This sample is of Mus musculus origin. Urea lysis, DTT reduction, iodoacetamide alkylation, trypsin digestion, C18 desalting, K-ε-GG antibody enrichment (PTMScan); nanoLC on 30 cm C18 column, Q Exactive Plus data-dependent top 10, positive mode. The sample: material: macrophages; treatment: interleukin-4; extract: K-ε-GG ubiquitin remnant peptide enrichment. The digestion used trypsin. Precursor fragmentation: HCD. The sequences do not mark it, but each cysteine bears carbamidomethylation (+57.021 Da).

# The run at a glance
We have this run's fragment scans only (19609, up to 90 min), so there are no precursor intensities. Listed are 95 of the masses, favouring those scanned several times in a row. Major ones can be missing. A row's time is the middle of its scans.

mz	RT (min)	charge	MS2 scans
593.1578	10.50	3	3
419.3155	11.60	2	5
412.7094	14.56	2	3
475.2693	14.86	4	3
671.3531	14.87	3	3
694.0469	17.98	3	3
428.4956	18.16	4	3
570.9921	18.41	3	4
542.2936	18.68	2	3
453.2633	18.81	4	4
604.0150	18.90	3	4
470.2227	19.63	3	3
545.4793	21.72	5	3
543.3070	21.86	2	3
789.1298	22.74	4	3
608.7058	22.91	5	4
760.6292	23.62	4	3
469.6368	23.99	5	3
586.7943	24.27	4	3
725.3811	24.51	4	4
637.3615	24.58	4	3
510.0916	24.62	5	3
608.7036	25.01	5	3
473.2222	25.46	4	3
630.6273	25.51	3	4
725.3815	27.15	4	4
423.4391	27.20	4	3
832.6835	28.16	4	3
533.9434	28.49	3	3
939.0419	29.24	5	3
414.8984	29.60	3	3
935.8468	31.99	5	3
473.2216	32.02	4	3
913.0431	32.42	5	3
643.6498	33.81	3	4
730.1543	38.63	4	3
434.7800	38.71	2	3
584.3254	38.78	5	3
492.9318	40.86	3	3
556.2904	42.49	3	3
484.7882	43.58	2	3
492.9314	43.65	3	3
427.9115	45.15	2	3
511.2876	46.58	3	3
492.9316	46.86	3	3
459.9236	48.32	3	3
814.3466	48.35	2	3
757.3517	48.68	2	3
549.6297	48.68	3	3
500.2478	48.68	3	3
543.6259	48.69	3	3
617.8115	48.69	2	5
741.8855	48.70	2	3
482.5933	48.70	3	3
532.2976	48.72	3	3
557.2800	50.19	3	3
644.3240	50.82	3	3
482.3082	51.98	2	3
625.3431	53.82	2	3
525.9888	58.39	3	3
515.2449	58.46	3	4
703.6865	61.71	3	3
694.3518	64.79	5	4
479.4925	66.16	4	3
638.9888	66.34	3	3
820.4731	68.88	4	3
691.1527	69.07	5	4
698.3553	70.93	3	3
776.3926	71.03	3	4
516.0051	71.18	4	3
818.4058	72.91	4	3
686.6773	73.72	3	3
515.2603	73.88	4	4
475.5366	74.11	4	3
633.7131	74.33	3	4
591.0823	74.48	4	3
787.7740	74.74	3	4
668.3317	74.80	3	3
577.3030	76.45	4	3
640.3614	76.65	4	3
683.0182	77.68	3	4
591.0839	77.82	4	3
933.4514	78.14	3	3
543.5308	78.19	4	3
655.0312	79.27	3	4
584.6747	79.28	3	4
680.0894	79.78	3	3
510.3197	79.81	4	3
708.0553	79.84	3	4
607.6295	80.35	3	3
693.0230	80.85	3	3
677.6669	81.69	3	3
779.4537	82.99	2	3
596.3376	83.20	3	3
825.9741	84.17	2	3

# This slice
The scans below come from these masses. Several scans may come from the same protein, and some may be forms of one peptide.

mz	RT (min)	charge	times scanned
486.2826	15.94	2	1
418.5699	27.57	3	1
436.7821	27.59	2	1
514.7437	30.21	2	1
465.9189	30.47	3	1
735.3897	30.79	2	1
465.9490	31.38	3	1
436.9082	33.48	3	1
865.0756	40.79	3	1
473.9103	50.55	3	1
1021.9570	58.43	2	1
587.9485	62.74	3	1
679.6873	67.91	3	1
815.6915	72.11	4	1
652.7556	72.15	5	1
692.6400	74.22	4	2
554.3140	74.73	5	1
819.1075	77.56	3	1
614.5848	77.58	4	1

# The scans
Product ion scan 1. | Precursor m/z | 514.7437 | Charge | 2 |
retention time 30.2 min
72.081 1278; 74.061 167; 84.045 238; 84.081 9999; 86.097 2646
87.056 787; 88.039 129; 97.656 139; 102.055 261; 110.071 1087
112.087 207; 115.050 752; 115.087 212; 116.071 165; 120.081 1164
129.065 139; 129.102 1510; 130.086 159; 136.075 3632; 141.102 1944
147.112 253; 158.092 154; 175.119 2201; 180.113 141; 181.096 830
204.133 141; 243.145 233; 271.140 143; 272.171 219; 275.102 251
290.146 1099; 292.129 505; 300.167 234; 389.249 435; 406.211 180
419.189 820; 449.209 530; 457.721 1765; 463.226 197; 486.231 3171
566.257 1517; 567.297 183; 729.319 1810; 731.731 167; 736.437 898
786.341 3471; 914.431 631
Fragment matches: {"y1 +R": 175.119, "y2 +D": 290.146, "y3 +E": 419.189, "y4 +F": 566.257, "y5 +Y": 729.319, "y6 +G": 786.341, "b2 +K[GG]G": 300.167, "b3 +Y": 463.226, "y1-NH3": 158.092, "a2": 272.171, "E-H2O immonium": 84.045, "D immonium": 88.039, "E immonium": 102.055, "R-NH3 immonium": 112.087, "F immonium": 120.081, "Y immonium": 136.075}
What it could be:
1) K[GG]GYFEDR (very strong)
From: Glutamine synthetase (Glul, P15105)

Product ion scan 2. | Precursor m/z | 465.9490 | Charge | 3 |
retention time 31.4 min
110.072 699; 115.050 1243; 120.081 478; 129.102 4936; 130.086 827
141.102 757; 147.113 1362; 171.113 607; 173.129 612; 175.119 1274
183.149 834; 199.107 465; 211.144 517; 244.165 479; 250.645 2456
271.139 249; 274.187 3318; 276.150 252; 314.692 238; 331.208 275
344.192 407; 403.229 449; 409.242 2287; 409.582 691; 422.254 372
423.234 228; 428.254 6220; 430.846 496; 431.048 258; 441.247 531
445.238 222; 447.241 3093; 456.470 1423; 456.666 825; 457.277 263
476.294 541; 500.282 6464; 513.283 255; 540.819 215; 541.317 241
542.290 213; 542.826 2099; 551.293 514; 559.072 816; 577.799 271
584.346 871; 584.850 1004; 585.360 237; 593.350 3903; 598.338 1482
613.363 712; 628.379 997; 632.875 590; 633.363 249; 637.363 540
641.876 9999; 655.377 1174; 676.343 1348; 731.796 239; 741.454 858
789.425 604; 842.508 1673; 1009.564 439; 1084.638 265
Fragment matches: {"y1 +R": 175.119, "y2 +V": 274.187, "y3 +E": 403.229, "y4 +P": 500.282, "y4 2+": 250.645, "y5 +K": 628.379, "y5 2+": 314.692, "y6 +L": 741.454, "y7 +T": 842.508, "y8 +K[GG]": 1084.638, "y8 2+": 542.826, "y9 2+ +T": 593.350, "y10 2+ +P": 641.876, "y10 3+": 428.254, "b2 +LP": 211.144, "b5 +TK[GG]T": 655.377, "y9-H2O 2+": 584.346, "y10-H2O 2+": 632.875, "y10-NH3 2+": 633.363, "b5-H2O": 637.363, "a2": 183.149, "internal-PT-CO": 171.113, "internal-PT": 199.107, "internal-TK[GG]": 344.192, "internal-PTK[GG]-H2O": 423.234, "internal-PTK[GG]": 441.247, "internal-TK[GG]T": 445.238, "internal-K[GG]TL": 457.277, "internal-PTK[GG]T": 542.290, "y9-H2O 2+ iso1": 584.850}
What it could be:
1) LPTK[GG]TLKPEVR (very strong)
From: E3 SUMO-protein ligase PIAS4 (Pias4, Q9JM05)

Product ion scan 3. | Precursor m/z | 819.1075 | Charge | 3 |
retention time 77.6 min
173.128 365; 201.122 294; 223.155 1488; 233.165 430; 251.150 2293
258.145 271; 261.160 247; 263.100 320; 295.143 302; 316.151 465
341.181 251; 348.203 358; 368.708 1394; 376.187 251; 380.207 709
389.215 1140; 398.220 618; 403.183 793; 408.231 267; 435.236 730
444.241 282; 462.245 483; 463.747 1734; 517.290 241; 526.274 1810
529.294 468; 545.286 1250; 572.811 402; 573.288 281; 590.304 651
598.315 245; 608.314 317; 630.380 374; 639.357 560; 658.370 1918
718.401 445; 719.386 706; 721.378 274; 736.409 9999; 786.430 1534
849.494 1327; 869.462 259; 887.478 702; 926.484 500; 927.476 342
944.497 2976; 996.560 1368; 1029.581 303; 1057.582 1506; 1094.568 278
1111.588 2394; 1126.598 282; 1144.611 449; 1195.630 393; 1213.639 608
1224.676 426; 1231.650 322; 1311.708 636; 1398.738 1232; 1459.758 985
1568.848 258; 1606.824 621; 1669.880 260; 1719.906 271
Fragment matches: {"y3 +NQK": 389.215, "y4 +H": 526.274, "y5 +L": 639.357, "y6 +P": 736.409, "y6 2+": 368.708, "y7 +I": 849.494, "y8 +F": 996.560, "y9 +D": 1111.588, "y10 +I": 1224.676, "y11 +S": 1311.708, "y12 +S": 1398.738, "y14 +GI": 1568.848, "y15 +T": 1669.880, "b2 +HL": 251.150, "b3 +F": 398.220, "b4 +F": 545.286, "b5 +I": 658.370, "b6 +Q": 786.430, "b7 +T": 887.478, "b7 2+": 444.241, "b8 +G": 944.497, "b9 +I": 1057.582, "b9 2+": 529.294, "b10 +S": 1144.611, "b10 2+": 572.811, "b11 +S": 1231.650, "b13 +ID": 1459.758, "b14 +F": 1606.824, "b15 +I": 1719.906, "y2-NH3": 258.145, "y6-NH3": 719.386, "y9-NH3": 1094.568, "b3-H2O": 380.207, "b7-H2O": 869.462, "b7-H2O 2+": 435.236, "b8-H2O": 926.484, "b8-NH3": 927.476, "b8-H2O 2+": 463.747, "b10-H2O": 1126.598, "b11-H2O": 1213.639, "b13-H2O 2+": 721.378, "a2": 223.155, "a4": 517.290, "a5": 630.380, "a9": 1029.581, "internal-IS-CO": 173.128, "internal-IS": 201.122, "internal-LF-CO": 233.165, "internal-LF": 261.160, "internal-DF": 263.100, "internal-FF": 295.143, "internal-SID": 316.151, "internal-PLH": 348.203, "internal-IDF": 376.187, "internal-SSID": 403.183, "internal-LFF": 408.231, "internal-PLHN": 462.245, "internal-PLHNQ": 590.304}
What it could be:
1) HLFFIQTGISSIDFIPLHNQK (very strong)
From: CD180 antigen (Cd180, Q62192)

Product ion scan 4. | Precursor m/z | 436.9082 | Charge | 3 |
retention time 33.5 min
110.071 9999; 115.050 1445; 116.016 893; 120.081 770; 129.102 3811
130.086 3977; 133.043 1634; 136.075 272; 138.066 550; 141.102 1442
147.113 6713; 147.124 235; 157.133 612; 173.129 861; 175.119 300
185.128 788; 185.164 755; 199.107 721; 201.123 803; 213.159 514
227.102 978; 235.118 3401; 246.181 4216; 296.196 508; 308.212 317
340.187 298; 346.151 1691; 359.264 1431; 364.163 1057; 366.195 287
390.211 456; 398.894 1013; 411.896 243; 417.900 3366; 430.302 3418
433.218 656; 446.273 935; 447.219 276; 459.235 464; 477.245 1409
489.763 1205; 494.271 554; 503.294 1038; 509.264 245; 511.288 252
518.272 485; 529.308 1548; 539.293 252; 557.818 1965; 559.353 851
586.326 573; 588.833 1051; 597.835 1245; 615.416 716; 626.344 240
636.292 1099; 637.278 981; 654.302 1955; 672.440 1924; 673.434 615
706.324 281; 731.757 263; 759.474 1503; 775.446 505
Fragment matches: {"y1 +K": 147.113, "y2 +V": 246.181, "y3 +L": 359.264, "y4 +A": 430.302, "y5 +K[GG]": 672.440, "y9 2+": 586.326, "b2 +HP": 235.118, "b3 +E": 364.163, "b4 +L": 477.245, "b5 +C": 637.278, "y1-H2O": 129.102, "y1-NH3": 130.086, "b3-H2O": 346.151, "b4-H2O": 459.235, "internal-AL-CO": 157.133, "internal-AL": 185.128, "internal-LV-CO": 185.164, "internal-PE-CO": 199.107, "internal-LV": 213.159, "internal-PE": 227.102, "internal-PEL": 340.187, "H immonium": 110.071, "C(cam) immonium": 133.043}
What it could be:
1) HPELCK[GG]ALVK (very strong)
From: E3 SUMO-protein ligase PIAS4 (Pias4, Q9JM05)

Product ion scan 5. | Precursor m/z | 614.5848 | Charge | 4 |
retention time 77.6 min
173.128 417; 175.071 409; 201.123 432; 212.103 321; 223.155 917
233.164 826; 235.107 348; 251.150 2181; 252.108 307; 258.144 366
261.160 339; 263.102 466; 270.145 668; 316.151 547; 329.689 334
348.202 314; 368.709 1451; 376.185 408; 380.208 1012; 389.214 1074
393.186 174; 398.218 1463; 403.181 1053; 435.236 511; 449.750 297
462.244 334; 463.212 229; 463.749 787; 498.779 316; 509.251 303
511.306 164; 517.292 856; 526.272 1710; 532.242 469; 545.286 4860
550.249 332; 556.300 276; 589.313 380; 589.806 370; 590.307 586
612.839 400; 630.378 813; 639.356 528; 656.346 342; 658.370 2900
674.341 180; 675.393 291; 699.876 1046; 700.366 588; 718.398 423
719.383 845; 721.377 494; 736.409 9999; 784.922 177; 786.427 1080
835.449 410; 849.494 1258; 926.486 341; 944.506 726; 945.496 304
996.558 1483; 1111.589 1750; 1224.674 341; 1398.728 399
Same neutral mass as scan 3, at another charge and at about the same time. Recurring here: that scan's y5, y6, y6 2+, y7, y8, y9, y10 and y12.
Fragment matches: {"y3 +NQK": 389.214, "y4 +H": 526.272, "y5 +L": 639.356, "y6 +P": 736.409, "y6 2+": 368.709, "y7 +I": 849.494, "y8 +F": 996.558, "y8 2+": 498.779, "y9 +D": 1111.589, "y9 2+": 556.300, "y10 +I": 1224.674, "y10 2+": 612.839, "y12 +SS": 1398.728, "y12 2+": 699.876, "y14 2+ +GI": 784.922, "y15 2+ +T": 835.449, "b2 +HL": 251.150, "b3 +F": 398.218, "b4 +F": 545.286, "b5 +I": 658.370, "b5 2+": 329.689, "b6 +Q": 786.427, "y2-NH3": 258.144, "y4-NH3": 509.251, "y6-NH3": 719.383, "b3-H2O": 380.208, "b7-H2O 2+": 435.236, "b8-H2O": 926.486, "b8-H2O 2+": 463.749, "b13-H2O 2+": 721.377, "a2": 223.155, "a4": 517.292, "a5": 630.378, "internal-IS-CO": 173.128, "internal-SS": 175.071, "internal-IS": 201.123, "internal-LF-CO": 233.164, "internal-DF-CO": 235.107, "internal-HN": 252.108, "internal-LF": 261.160, "internal-DF": 263.102, "internal-SID": 316.151, "internal-PLH": 348.202, "internal-IDF": 376.185, "internal-SSID": 403.181, "internal-PLHN": 462.244, "internal-PLHNQ": 590.307}
What it could be:
1) HLFFIQTGISSIDFIPLHNQK (very strong)
From: CD180 antigen (Cd180, Q62192)

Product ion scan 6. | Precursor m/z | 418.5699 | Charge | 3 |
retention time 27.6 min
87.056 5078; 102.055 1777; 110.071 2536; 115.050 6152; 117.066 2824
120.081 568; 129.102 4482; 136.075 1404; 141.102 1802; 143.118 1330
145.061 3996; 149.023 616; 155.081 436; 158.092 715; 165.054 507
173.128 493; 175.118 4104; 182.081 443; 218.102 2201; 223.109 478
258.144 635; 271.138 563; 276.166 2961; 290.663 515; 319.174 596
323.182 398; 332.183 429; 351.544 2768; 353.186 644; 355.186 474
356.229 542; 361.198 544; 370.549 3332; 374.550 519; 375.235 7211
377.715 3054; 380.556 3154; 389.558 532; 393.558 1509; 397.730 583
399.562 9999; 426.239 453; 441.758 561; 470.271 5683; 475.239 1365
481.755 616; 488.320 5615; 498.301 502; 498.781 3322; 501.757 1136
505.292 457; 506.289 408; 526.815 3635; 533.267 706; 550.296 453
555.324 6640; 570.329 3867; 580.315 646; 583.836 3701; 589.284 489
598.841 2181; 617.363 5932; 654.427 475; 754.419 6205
Fragment matches: {"y1 +R": 175.118, "y2 +T": 276.166, "y3 +V": 375.235, "y4 +L": 488.320, "y5 +E": 617.363, "y6 +H": 754.419, "y6 2+": 377.715, "y7 2+ +K[GG]": 498.781, "y8 2+ +L": 555.324, "y8 3+": 370.549, "y9 2+ +G": 583.836, "y9 3+": 389.558, "b2 +SG": 145.061, "b3 +L": 258.144, "b5 2+ +K[GG]H": 319.174, "y1-NH3": 158.092, "a2": 117.066, "internal-LK[GG]": 356.229, "E immonium": 102.055, "H immonium": 110.071}
What it could be:
1) SGLK[GG]HELVTR (very strong)
From: E3 SUMO-protein ligase PIAS4 (Pias4, Q9JM05)

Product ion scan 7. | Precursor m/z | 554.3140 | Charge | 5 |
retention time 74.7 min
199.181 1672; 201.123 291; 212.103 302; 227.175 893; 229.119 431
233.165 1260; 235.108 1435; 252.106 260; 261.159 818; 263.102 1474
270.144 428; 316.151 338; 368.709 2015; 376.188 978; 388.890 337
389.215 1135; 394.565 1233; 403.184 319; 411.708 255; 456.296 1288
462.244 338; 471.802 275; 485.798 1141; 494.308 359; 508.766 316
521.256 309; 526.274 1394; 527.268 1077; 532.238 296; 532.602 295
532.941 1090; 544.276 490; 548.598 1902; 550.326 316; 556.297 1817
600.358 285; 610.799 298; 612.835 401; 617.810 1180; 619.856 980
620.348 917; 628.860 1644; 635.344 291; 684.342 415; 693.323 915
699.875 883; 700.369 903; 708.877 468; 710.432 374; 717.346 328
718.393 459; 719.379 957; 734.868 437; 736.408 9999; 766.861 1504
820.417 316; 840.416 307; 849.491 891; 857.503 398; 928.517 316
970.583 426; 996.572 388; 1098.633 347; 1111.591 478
Relative to scan 5, the neutral mass is about 312.22 Da heavier. Recurring here: that scan's y6, y6 2+, y7, y8, y9, y9 2+, y10 2+ and y12 2+. Moved by the same mass, divided by the ion's charge: scan 5's b3 to 710.432 (b6 here), b4 to 857.503 (b7 here), b5 to 970.583 (b8 here), b5 2+ to 485.798 (b8 2+ here), b6 to 1098.633 (b9 here).
Fragment matches: {"y3 +NQK": 389.215, "y4 +H": 526.274, "y6 +PL": 736.408, "y6 2+": 368.709, "y7 +I": 849.491, "y8 +F": 996.572, "y9 +D": 1111.591, "y9 2+": 556.297, "y10 2+ +I": 612.835, "y12 2+ +SS": 699.875, "b6": 710.432, "b7 +F": 857.503, "b8 +I": 970.583, "b8 2+": 485.798, "b9 +Q": 1098.633, "b10 2+ +T": 600.358, "b11 2+ +G": 628.860, "y6-NH3": 719.379, "b11-H2O 2+": 619.856, "b11-NH3 2+": 620.348, "internal-IS": 201.123, "internal-ID": 229.119, "internal-LF-CO": 233.165, "internal-DF-CO": 235.108, "internal-LF": 261.159, "internal-DF": 263.102, "internal-SID": 316.151, "internal-IDF": 376.188, "internal-SSID": 403.184, "internal-PLHN": 462.244}
What it could be:
1) ALKHLFFIQTGISSIDFIPLHNQK (very strong)
From: CD180 antigen (Cd180, Q62192)

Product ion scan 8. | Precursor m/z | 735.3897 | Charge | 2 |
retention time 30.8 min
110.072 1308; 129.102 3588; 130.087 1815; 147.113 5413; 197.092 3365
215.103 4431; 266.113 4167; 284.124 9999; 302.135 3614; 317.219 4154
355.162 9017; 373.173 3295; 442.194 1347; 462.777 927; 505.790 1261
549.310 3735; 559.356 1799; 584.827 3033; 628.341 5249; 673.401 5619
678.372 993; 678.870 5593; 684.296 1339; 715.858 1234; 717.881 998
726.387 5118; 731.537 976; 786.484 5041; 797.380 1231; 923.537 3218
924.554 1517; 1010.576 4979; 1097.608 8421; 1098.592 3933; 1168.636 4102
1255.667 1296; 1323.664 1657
Fragment matches: {"y1 +K": 147.113, "y3 +GI": 317.219, "y4 +K[GG]": 559.356, "y5 +N": 673.401, "y6 +L": 786.484, "y7 +H": 923.537, "y8 +S": 1010.576, "y8 2+": 505.790, "y9 +S": 1097.608, "y9 2+": 549.310, "y10 +A": 1168.636, "y10 2+": 584.827, "y11 +S": 1255.667, "y11 2+": 628.341, "y12 2+ +T": 678.870, "b2 +[Acetyl]-AT": 215.103, "b3 +S": 302.135, "b4 +A": 373.173, "b7 +SSH": 684.296, "b8 +L": 797.380, "b12": 1323.664, "y1-H2O": 129.102, "y1-NH3": 130.087, "b2-H2O": 197.092, "b3-H2O": 284.124, "b4-H2O": 355.162, "b5-H2O": 442.194, "p-H2O 2+": 726.387, "H immonium": 110.072}
What it could be:
1) [Acetyl]-ATSASSHLNK[GG]GIK (very strong)
From: Glutamine synthetase (Glul, P15105)

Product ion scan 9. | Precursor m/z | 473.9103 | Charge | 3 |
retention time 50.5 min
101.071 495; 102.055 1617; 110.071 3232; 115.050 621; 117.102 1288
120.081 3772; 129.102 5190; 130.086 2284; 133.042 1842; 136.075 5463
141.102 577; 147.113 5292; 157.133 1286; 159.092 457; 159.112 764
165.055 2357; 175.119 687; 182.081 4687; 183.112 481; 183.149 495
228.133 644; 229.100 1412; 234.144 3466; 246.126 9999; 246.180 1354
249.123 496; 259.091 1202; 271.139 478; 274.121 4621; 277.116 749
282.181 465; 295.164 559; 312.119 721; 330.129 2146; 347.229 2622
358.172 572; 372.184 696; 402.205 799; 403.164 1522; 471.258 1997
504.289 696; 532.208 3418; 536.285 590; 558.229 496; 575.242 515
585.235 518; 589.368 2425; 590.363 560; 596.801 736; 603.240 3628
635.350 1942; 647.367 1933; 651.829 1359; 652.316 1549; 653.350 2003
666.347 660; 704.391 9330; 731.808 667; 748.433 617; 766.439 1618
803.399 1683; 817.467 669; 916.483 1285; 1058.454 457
Fragment matches: {"y1 +K": 147.113, "y2 +S": 234.144, "y3 +L": 347.229, "y4 +K[GG]": 589.368, "y5 +D": 704.391, "y6 +I": 817.467, "b2 +CI": 274.121, "b3 +E": 403.164, "b4 +E": 532.208, "b5 +A": 603.240, "y1-H2O": 129.102, "y1-NH3": 130.086, "b5-H2O": 585.235, "a1": 133.042, "a2": 246.126, "internal-EE": 259.091, "internal-EEA-H2O": 312.119, "internal-EEA": 330.129, "internal-DK[GG]": 358.172, "internal-IDK[GG]": 471.258, "E immonium": 102.055}
What it could be:
1) CIEEAIDK[GG]LSK (very strong)
From: Glutamine synthetase (Glul, P15105)

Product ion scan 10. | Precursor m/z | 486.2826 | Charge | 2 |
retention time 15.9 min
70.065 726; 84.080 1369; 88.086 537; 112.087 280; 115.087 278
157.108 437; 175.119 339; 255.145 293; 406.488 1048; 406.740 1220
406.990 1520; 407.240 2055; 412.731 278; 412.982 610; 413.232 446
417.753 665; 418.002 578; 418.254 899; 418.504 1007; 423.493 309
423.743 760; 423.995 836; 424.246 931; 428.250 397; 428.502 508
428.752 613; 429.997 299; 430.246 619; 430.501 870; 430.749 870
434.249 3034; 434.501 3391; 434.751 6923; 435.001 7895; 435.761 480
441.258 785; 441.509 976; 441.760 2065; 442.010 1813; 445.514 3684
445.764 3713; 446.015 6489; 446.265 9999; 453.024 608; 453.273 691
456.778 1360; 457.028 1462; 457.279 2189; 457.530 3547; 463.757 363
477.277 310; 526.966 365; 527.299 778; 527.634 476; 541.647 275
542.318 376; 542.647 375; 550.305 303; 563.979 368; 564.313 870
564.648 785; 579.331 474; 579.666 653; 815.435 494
Fragment matches: nothing assigned
What it could be: no reliable match

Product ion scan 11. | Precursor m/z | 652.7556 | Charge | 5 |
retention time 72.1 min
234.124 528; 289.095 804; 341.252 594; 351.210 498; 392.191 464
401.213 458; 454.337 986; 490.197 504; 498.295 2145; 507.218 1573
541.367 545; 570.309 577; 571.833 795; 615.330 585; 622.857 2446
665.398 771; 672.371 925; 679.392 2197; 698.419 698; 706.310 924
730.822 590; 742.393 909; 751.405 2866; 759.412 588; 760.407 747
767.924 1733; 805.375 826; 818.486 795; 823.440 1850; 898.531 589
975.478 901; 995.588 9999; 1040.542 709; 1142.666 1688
Fragment matches: {"y6": 698.419, "y8 +SL": 898.531, "y9 +P": 995.588, "y9 2+": 498.295, "y10 +F": 1142.666, "y10 2+": 571.833, "y12 2+ +SN": 672.371, "y14 2+ +SA": 751.405, "b3 +KLV": 341.252, "b4 +L": 454.337, "b5 +S": 541.367, "b11 2+": 622.857, "b12 2+ +L": 679.392, "b13 2+ +C": 759.412, "b14 2+ +Q": 823.440, "y14-H2O 2+": 742.393, "internal-CQ": 289.095, "internal-SANK": 401.213}
What it could be:
1) KLVLSANKFENLCQISASNFPSLTHLSIK (strong)
From: CD180 antigen (Cd180, Q62192)

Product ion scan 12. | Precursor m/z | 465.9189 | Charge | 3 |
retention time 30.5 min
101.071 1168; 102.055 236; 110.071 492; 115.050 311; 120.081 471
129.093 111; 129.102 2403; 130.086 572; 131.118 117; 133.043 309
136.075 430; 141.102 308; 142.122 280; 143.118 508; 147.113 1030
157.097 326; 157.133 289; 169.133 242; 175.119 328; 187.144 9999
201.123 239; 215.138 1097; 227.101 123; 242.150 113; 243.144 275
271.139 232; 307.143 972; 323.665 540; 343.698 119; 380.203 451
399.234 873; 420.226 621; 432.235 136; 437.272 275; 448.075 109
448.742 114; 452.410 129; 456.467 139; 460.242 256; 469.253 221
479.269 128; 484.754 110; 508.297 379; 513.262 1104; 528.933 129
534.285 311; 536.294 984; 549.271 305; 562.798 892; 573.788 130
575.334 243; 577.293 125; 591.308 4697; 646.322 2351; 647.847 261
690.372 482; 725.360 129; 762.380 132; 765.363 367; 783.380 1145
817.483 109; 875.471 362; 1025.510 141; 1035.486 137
Fragment matches: {"y1 +K": 147.113, "y2 +C": 307.143, "y3 +L": 420.226, "y4 +E": 549.271, "y5 +P": 646.322, "y5 2+": 323.665, "y6 +H": 783.380, "y7 +K[GG]": 1025.510, "y7 2+": 513.262, "y8 2+ +V": 562.798, "y9 2+ +G": 591.308, "y10 2+ +I": 647.847, "y10 3+": 432.235, "b2 +TI": 215.138, "y1-H2O": 129.102, "y1-NH3": 130.086, "y6-H2O": 765.363, "b9-H2O 2+": 536.294, "a2": 187.144, "p-NH3 3+": 460.242, "internal-GV": 157.097, "internal-PE": 227.101, "internal-K[GG]H": 380.203, "internal-GVK[GG]": 399.234, "internal-VK[GG]H": 479.269, "E immonium": 102.055, "H immonium": 110.071, "C(cam) immonium": 133.043}
What it could be:
1) TIGVK[GG]HPELCK (very strong)
From: E3 SUMO-protein ligase PIAS4 (Pias4, Q9JM05)

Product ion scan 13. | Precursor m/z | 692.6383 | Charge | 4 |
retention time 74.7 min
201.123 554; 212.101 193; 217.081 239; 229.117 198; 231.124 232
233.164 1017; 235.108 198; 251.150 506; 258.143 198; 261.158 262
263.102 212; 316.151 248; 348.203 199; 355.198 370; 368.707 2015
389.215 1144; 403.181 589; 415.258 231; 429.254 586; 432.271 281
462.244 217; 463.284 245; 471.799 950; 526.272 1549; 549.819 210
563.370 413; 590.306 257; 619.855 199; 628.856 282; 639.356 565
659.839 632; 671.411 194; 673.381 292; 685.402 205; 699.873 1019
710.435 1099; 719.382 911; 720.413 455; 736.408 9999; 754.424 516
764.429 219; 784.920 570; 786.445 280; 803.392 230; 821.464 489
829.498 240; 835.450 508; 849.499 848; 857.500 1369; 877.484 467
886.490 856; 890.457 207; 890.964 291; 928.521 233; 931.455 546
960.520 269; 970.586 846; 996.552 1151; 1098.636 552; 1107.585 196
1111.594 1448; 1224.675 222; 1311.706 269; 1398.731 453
Same neutral mass as scan 7, at another charge and at about the same time. Shared peaks include that scan's y3, y4, y6, y6 2+, y7, y8, y9 and y12 2+.
Fragment matches: {"y3 +NQK": 389.215, "y4 +H": 526.272, "y5 +L": 639.356, "y6 +P": 736.408, "y6 2+": 368.707, "y7 +I": 849.499, "y8 +F": 996.552, "y9 +D": 1111.594, "y10 +I": 1224.675, "y11 +S": 1311.706, "y12 +S": 1398.731, "y12 2+": 699.873, "y14 2+ +GI": 784.920, "y15 2+ +T": 835.450, "b5": 563.370, "b6 +F": 710.435, "b7 +F": 857.500, "b7 2+": 429.254, "b8 +I": 970.586, "b9 +Q": 1098.636, "b9 2+": 549.819, "b11 2+ +TG": 628.856, "b12 2+ +I": 685.402, "b16 2+": 886.490, "y2-NH3": 258.143, "y6-NH3": 719.382, "y16-H2O 2+": 890.457, "y16-NH3 2+": 890.964, "b4-H2O": 432.271, "b11-H2O 2+": 619.855, "b13-NH3 2+": 720.413, "b16-H2O 2+": 877.484, "internal-IS": 201.123, "internal-ID": 229.117, "internal-LF-CO": 233.164, "internal-DF-CO": 235.108, "internal-HL": 251.150, "internal-LF": 261.158, "internal-DF": 263.102, "internal-SID": 316.151, "internal-PLH": 348.203, "internal-SSID": 403.181, "internal-PLHN": 462.244, "internal-PLHNQ": 590.306}
What it could be:
1) ALKHLFFIQTGISSIDFIPLHNQK (very strong)
From: CD180 antigen (Cd180, Q62192)

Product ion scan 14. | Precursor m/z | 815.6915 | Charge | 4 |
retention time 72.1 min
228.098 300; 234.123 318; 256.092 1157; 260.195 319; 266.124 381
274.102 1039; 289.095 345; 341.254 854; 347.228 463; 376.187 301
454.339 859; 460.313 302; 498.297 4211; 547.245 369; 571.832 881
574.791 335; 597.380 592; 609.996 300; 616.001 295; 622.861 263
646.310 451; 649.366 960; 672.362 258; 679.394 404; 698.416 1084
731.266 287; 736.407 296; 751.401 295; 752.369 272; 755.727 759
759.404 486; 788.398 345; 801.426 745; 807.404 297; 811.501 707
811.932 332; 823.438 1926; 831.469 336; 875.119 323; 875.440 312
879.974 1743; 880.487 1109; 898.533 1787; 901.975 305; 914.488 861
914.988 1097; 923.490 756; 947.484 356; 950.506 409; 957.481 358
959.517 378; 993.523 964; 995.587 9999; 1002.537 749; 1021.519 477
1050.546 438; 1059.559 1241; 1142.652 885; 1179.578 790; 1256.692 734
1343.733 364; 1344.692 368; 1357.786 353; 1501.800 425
The same neutral mass as scan 11, in a different charge state and at about the same time. Shared peaks include scan 11's y6, y8, y9, y9 2+, y10, y10 2+, y12 2+ and y14 2+.
Fragment matches: {"y2 +IK": 260.195, "y3 +S": 347.228, "y4 +L": 460.313, "y5 +H": 597.380, "y6 +T": 698.416, "y7 +L": 811.501, "y8 +S": 898.533, "y9 +P": 995.587, "y9 2+": 498.297, "y10 +F": 1142.652, "y10 2+": 571.832, "y11 +N": 1256.692, "y12 +S": 1343.733, "y12 2+": 672.362, "y14 +SA": 1501.800, "y14 2+": 751.401, "b3 +KLV": 341.254, "b4 +L": 454.339, "b11 2+": 622.861, "b12 +L": 1357.786, "b12 2+": 679.394, "b13 2+ +C": 759.404, "b14 2+ +Q": 823.438, "b15 2+ +I": 879.974, "b16 2+ +S": 923.490, "b16 3+": 616.001, "b18 2+ +AS": 1002.537, "b19 2+ +N": 1059.559, "b20 3+ +F": 755.727, "b16-H2O 2+": 914.488, "b16-NH3 2+": 914.988, "b17-NH3 2+": 950.506, "b18-H2O 2+": 993.523, "b19-H2O 2+": 1050.546, "internal-CQ": 289.095, "internal-PSLTHL": 649.366}
What it could be:
1) KLVLSANKFENLCQISASNFPSLTHLSIK (very strong)
From: CD180 antigen (Cd180, Q62192)

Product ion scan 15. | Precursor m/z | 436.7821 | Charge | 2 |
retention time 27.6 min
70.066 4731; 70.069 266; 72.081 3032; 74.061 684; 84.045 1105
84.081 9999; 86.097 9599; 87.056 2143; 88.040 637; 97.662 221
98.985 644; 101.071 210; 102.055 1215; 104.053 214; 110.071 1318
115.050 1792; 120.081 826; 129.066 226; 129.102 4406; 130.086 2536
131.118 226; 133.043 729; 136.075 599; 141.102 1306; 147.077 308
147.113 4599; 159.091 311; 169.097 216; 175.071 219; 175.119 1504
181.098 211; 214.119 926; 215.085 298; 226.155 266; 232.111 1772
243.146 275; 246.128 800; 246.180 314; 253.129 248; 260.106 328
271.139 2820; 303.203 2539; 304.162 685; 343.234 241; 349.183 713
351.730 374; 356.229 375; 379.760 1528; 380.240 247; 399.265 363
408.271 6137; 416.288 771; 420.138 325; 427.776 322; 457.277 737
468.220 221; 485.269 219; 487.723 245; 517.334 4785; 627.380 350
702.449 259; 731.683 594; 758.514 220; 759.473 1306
Fragment matches: {"y1 +K": 147.113, "y2 +V": 246.180, "y3 +G": 303.203, "y4 +I": 416.288, "y5 +T": 517.334, "y6 +K[GG]": 759.473, "y6 2+": 380.240, "b2 +LK[GG]": 356.229, "b3 +T": 457.277, "b5 +IG": 627.380, "y1-H2O": 129.102, "y1-NH3": 130.086, "p-H2O 2+": 427.776, "V immonium": 72.081, "T immonium": 74.061, "K-NH3 immonium": 84.081, "L/I immonium": 86.097}
What it could be:
1) LK[GG]TIGVK (strong)
From: E3 SUMO-protein ligase PIAS4 (Pias4, Q9JM05)

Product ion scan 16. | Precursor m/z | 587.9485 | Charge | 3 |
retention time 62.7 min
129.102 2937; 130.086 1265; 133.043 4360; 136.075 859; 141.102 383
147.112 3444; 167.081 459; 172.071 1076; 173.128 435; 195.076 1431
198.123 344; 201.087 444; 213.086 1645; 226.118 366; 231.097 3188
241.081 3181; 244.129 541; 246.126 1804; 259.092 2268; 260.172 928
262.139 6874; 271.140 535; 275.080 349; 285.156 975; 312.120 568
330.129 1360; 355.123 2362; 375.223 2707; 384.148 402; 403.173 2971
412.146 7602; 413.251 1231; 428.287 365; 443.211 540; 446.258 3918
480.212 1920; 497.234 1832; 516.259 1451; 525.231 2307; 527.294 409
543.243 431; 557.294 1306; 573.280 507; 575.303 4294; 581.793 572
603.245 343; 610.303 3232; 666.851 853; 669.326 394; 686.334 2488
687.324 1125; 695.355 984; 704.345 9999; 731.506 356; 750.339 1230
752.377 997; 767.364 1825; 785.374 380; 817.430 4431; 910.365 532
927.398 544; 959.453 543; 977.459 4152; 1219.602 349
Fragment matches: {"y1 +K": 147.112, "y2 +D": 262.139, "y3 +I": 375.223, "y4 +A": 446.258, "y5 +E": 575.303, "y6 +E": 704.345, "y7 +I": 817.430, "y8 +C": 977.459, "y9 +K[GG]": 1219.602, "y9 2+": 610.303, "y10 2+ +L": 666.851, "y11 2+ +G": 695.355, "y12 2+ +N": 752.377, "b2 +EE": 259.092, "b5 +NGL": 543.243, "b6 +K[GG]": 785.374, "y1-H2O": 129.102, "y1-NH3": 130.086, "y2-H2O": 244.129, "y5-H2O": 557.294, "y6-H2O": 686.334, "y6-NH3": 687.324, "y8-H2O": 959.453, "b2-H2O": 241.081, "b3-H2O": 355.123, "b4-H2O": 412.146, "b5-H2O": 525.231, "b6-H2O": 767.364, "b7-H2O": 927.398, "a2": 231.097, "internal-NG": 172.071, "internal-EA": 201.087, "internal-NGL": 285.156, "internal-EEA-H2O": 312.120, "internal-EEA": 330.129, "internal-K[GG]C": 403.173, "internal-GLK[GG]": 413.251, "internal-IEEA": 443.211, "internal-LK[GG]C": 516.259, "internal-NGLK[GG]": 527.294, "internal-GLK[GG]C": 573.280, "C(cam) immonium": 133.043}
What it could be:
1) EENGLK[GG]CIEEAIDK (very strong)
From: Glutamine synthetase (Glul, P15105)

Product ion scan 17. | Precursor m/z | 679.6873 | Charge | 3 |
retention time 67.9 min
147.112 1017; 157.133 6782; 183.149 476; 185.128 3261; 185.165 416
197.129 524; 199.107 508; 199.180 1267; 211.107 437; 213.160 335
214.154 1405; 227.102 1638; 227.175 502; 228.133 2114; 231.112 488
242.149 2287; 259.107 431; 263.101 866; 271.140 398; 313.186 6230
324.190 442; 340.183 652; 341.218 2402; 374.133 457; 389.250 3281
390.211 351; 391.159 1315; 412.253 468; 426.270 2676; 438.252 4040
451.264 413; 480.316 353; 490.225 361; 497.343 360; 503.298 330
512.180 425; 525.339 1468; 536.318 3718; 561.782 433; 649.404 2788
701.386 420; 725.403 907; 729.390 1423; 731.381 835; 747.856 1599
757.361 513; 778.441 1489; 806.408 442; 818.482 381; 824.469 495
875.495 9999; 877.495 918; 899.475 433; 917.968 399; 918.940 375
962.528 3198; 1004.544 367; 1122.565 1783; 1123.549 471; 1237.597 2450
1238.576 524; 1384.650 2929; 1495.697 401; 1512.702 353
Fragment matches: {"y1 +K": 147.112, "y2 +K[GG]": 389.250, "y3 +F": 536.318, "y4 +L": 649.404, "y5 +E": 778.441, "y6 +P": 875.495, "y6 2+": 438.252, "y7 +S": 962.528, "y8 +C": 1122.565, "y8 2+": 561.782, "y9 +D": 1237.597, "y10 +F": 1384.650, "y11 +Q": 1512.702, "b2 +AL": 185.128, "b3 +Q": 313.186, "b4 +L": 426.270, "b5 +V": 525.339, "y11-NH3": 1495.697, "y11-H2O 2+": 747.856, "a2": 157.133, "a5": 497.343, "internal-LV-CO": 185.165, "internal-PE-CO": 199.107, "internal-LV": 213.160, "internal-LQ-CO": 214.154, "internal-PE": 227.102, "internal-VQ": 228.133, "internal-LQ": 242.149, "internal-FD": 263.101, "internal-PEL": 340.183, "internal-QLV": 341.218, "internal-FK[GG]": 390.211, "internal-QFD": 391.159, "internal-VQFD": 490.225, "internal-LFK[GG]": 503.298, "internal-PELFK[GG]": 729.390}
What it could be:
1) ALQLVQFDCSPELFK[GG]K (very strong)
From: E3 SUMO-protein ligase PIAS4 (Pias4, Q9JM05)

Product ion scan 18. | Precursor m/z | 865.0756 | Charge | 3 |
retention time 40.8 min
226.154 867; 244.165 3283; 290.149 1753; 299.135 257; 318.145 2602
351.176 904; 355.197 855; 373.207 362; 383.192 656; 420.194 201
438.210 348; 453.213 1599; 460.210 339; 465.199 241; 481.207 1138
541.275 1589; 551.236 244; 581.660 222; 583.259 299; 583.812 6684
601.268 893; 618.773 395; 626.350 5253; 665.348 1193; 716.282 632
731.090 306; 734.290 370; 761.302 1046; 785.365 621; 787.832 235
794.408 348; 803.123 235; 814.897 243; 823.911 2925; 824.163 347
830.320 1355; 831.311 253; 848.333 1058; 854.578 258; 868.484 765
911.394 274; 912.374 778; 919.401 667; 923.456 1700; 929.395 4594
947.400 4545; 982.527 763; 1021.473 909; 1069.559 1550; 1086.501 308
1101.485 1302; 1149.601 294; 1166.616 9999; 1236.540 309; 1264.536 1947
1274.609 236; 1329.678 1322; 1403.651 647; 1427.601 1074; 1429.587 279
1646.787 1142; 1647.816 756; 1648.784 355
Fragment matches: {"y2 +PK": 244.165, "y3 +E": 373.207, "y6 +PGV": 626.350, "y7 +K[GG]": 868.484, "y8 +N": 982.527, "y9 +S": 1069.559, "y10 +P": 1166.616, "y10 2+": 583.812, "y11 +Y": 1329.678, "y11 2+": 665.348, "y14 2+ +PGY": 823.911, "b3 +VNH": 351.176, "b4 +S": 438.210, "b5 +Y": 601.268, "b6 +C": 761.302, "b7 +S": 848.333, "b8 +V": 947.400, "b10 +PG": 1101.485, "b10 2+": 551.236, "b11 +Y": 1264.536, "b12 +Y": 1427.601, "y2-H2O": 226.154, "y3-H2O": 355.197, "y10-NH3": 1149.601, "y14-H2O 2+": 814.897, "b4-H2O": 420.194, "b5-H2O": 583.259, "b7-H2O": 830.320, "b7-NH3": 831.311, "b8-H2O": 929.395, "b8-H2O 2+": 465.199, "a8": 919.401, "a11": 1236.540, "internal-PSN": 299.135, "internal-PGY": 318.145, "internal-PGVE": 383.192, "internal-PGYY": 481.207, "internal-PSNK[GG]": 541.275}
What it could be:
1) VNHSYCSVPGYYPSNK[GG]PGVEPK (very strong)
From: E3 SUMO-protein ligase PIAS4 (Pias4, Q9JM05)

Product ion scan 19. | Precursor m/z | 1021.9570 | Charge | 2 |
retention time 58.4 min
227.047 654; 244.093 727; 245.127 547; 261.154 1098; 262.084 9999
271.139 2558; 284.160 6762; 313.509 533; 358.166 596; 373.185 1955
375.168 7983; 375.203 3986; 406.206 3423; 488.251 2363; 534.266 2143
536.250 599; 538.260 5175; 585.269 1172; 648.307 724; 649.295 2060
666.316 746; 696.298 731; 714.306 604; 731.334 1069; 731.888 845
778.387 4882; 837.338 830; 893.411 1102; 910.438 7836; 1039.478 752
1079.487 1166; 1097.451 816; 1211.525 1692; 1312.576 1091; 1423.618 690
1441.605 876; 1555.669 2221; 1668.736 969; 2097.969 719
Fragment matches: {"y3 +YK[GG]N": 538.260, "y4 +Q": 666.316, "y6 +PF": 910.438, "y7 +E": 1039.478, "y9 +GD": 1211.525, "y10 +T": 1312.576, "y11 +E": 1441.605, "y12 +N": 1555.669, "b2 +TC": 262.084, "b3 +L": 375.168, "b4 +L": 488.251, "b6 +NE": 731.334, "y2-NH3": 358.166, "y4-H2O": 648.307, "y4-NH3": 649.295, "y6-NH3": 893.411, "y11-H2O": 1423.618, "b5-NH3": 585.269, "b6-NH3": 714.306, "internal-NE": 244.093, "internal-PF": 245.127, "internal-PFQ": 373.185, "internal-YK[GG]": 406.206, "internal-QYK[GG]": 534.266, "internal-PFQY": 536.250, "internal-PFQYK[GG]": 778.387}
What it could be:
1) TCLLNETGDEPFQYK[GG]N (very strong)
From: Glutamine synthetase (Glul, P15105)

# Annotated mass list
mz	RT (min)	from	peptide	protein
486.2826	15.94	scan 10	not assigned	-
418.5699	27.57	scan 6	SGLK[GG]HELVTR	Pias4
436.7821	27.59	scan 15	LK[GG]TIGVK	Pias4
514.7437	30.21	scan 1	K[GG]GYFEDR	Glul
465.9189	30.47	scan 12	TIGVK[GG]HPELCK	Pias4
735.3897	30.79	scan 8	[Acetyl]-ATSASSHLNK[GG]GIK	Glul
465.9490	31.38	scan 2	LPTK[GG]TLKPEVR	Pias4
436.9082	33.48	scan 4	HPELCK[GG]ALVK	Pias4
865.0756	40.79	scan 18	VNHSYCSVPGYYPSNK[GG]PGVEPK	Pias4
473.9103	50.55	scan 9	CIEEAIDK[GG]LSK	Glul
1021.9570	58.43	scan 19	TCLLNETGDEPFQYK[GG]N	Glul
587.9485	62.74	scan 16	EENGLK[GG]CIEEAIDK	Glul
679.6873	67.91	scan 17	ALQLVQFDCSPELFK[GG]K	Pias4
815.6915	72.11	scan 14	KLVLSANKFENLCQISASNFPSLTHLSIK	Cd180
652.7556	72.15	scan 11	KLVLSANKFENLCQISASNFPSLTHLSIK	Cd180
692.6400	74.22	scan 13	ALKHLFFIQTGISSIDFIPLHNQK	Cd180
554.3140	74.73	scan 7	ALKHLFFIQTGISSIDFIPLHNQK	Cd180
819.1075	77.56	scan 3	HLFFIQTGISSIDFIPLHNQK	Cd180
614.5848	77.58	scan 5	HLFFIQTGISSIDFIPLHNQK	Cd180

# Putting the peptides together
- Scans 1, 8, 9, 16 and 19: 5 peptides of Glutamine synthetase (Glul, P15105). These scans cover residues 2-14, 263-279, 334-340 and 358-373 of its 373 residues.
- Scans 2, 4, 6, 12, 15, 17 and 18: 7 peptides of E3 SUMO-protein ligase PIAS4 (Pias4, Q9JM05). These scans cover residues 32-57, 115-125, 209-230 and 281-297 of its 507 residues.
- Scans 3, 5, 7, 11, 13 and 14: 3 peptides of CD180 antigen (Cd180, Q62192). These scans cover residues 126-149 and 325-353 of its 661 residues.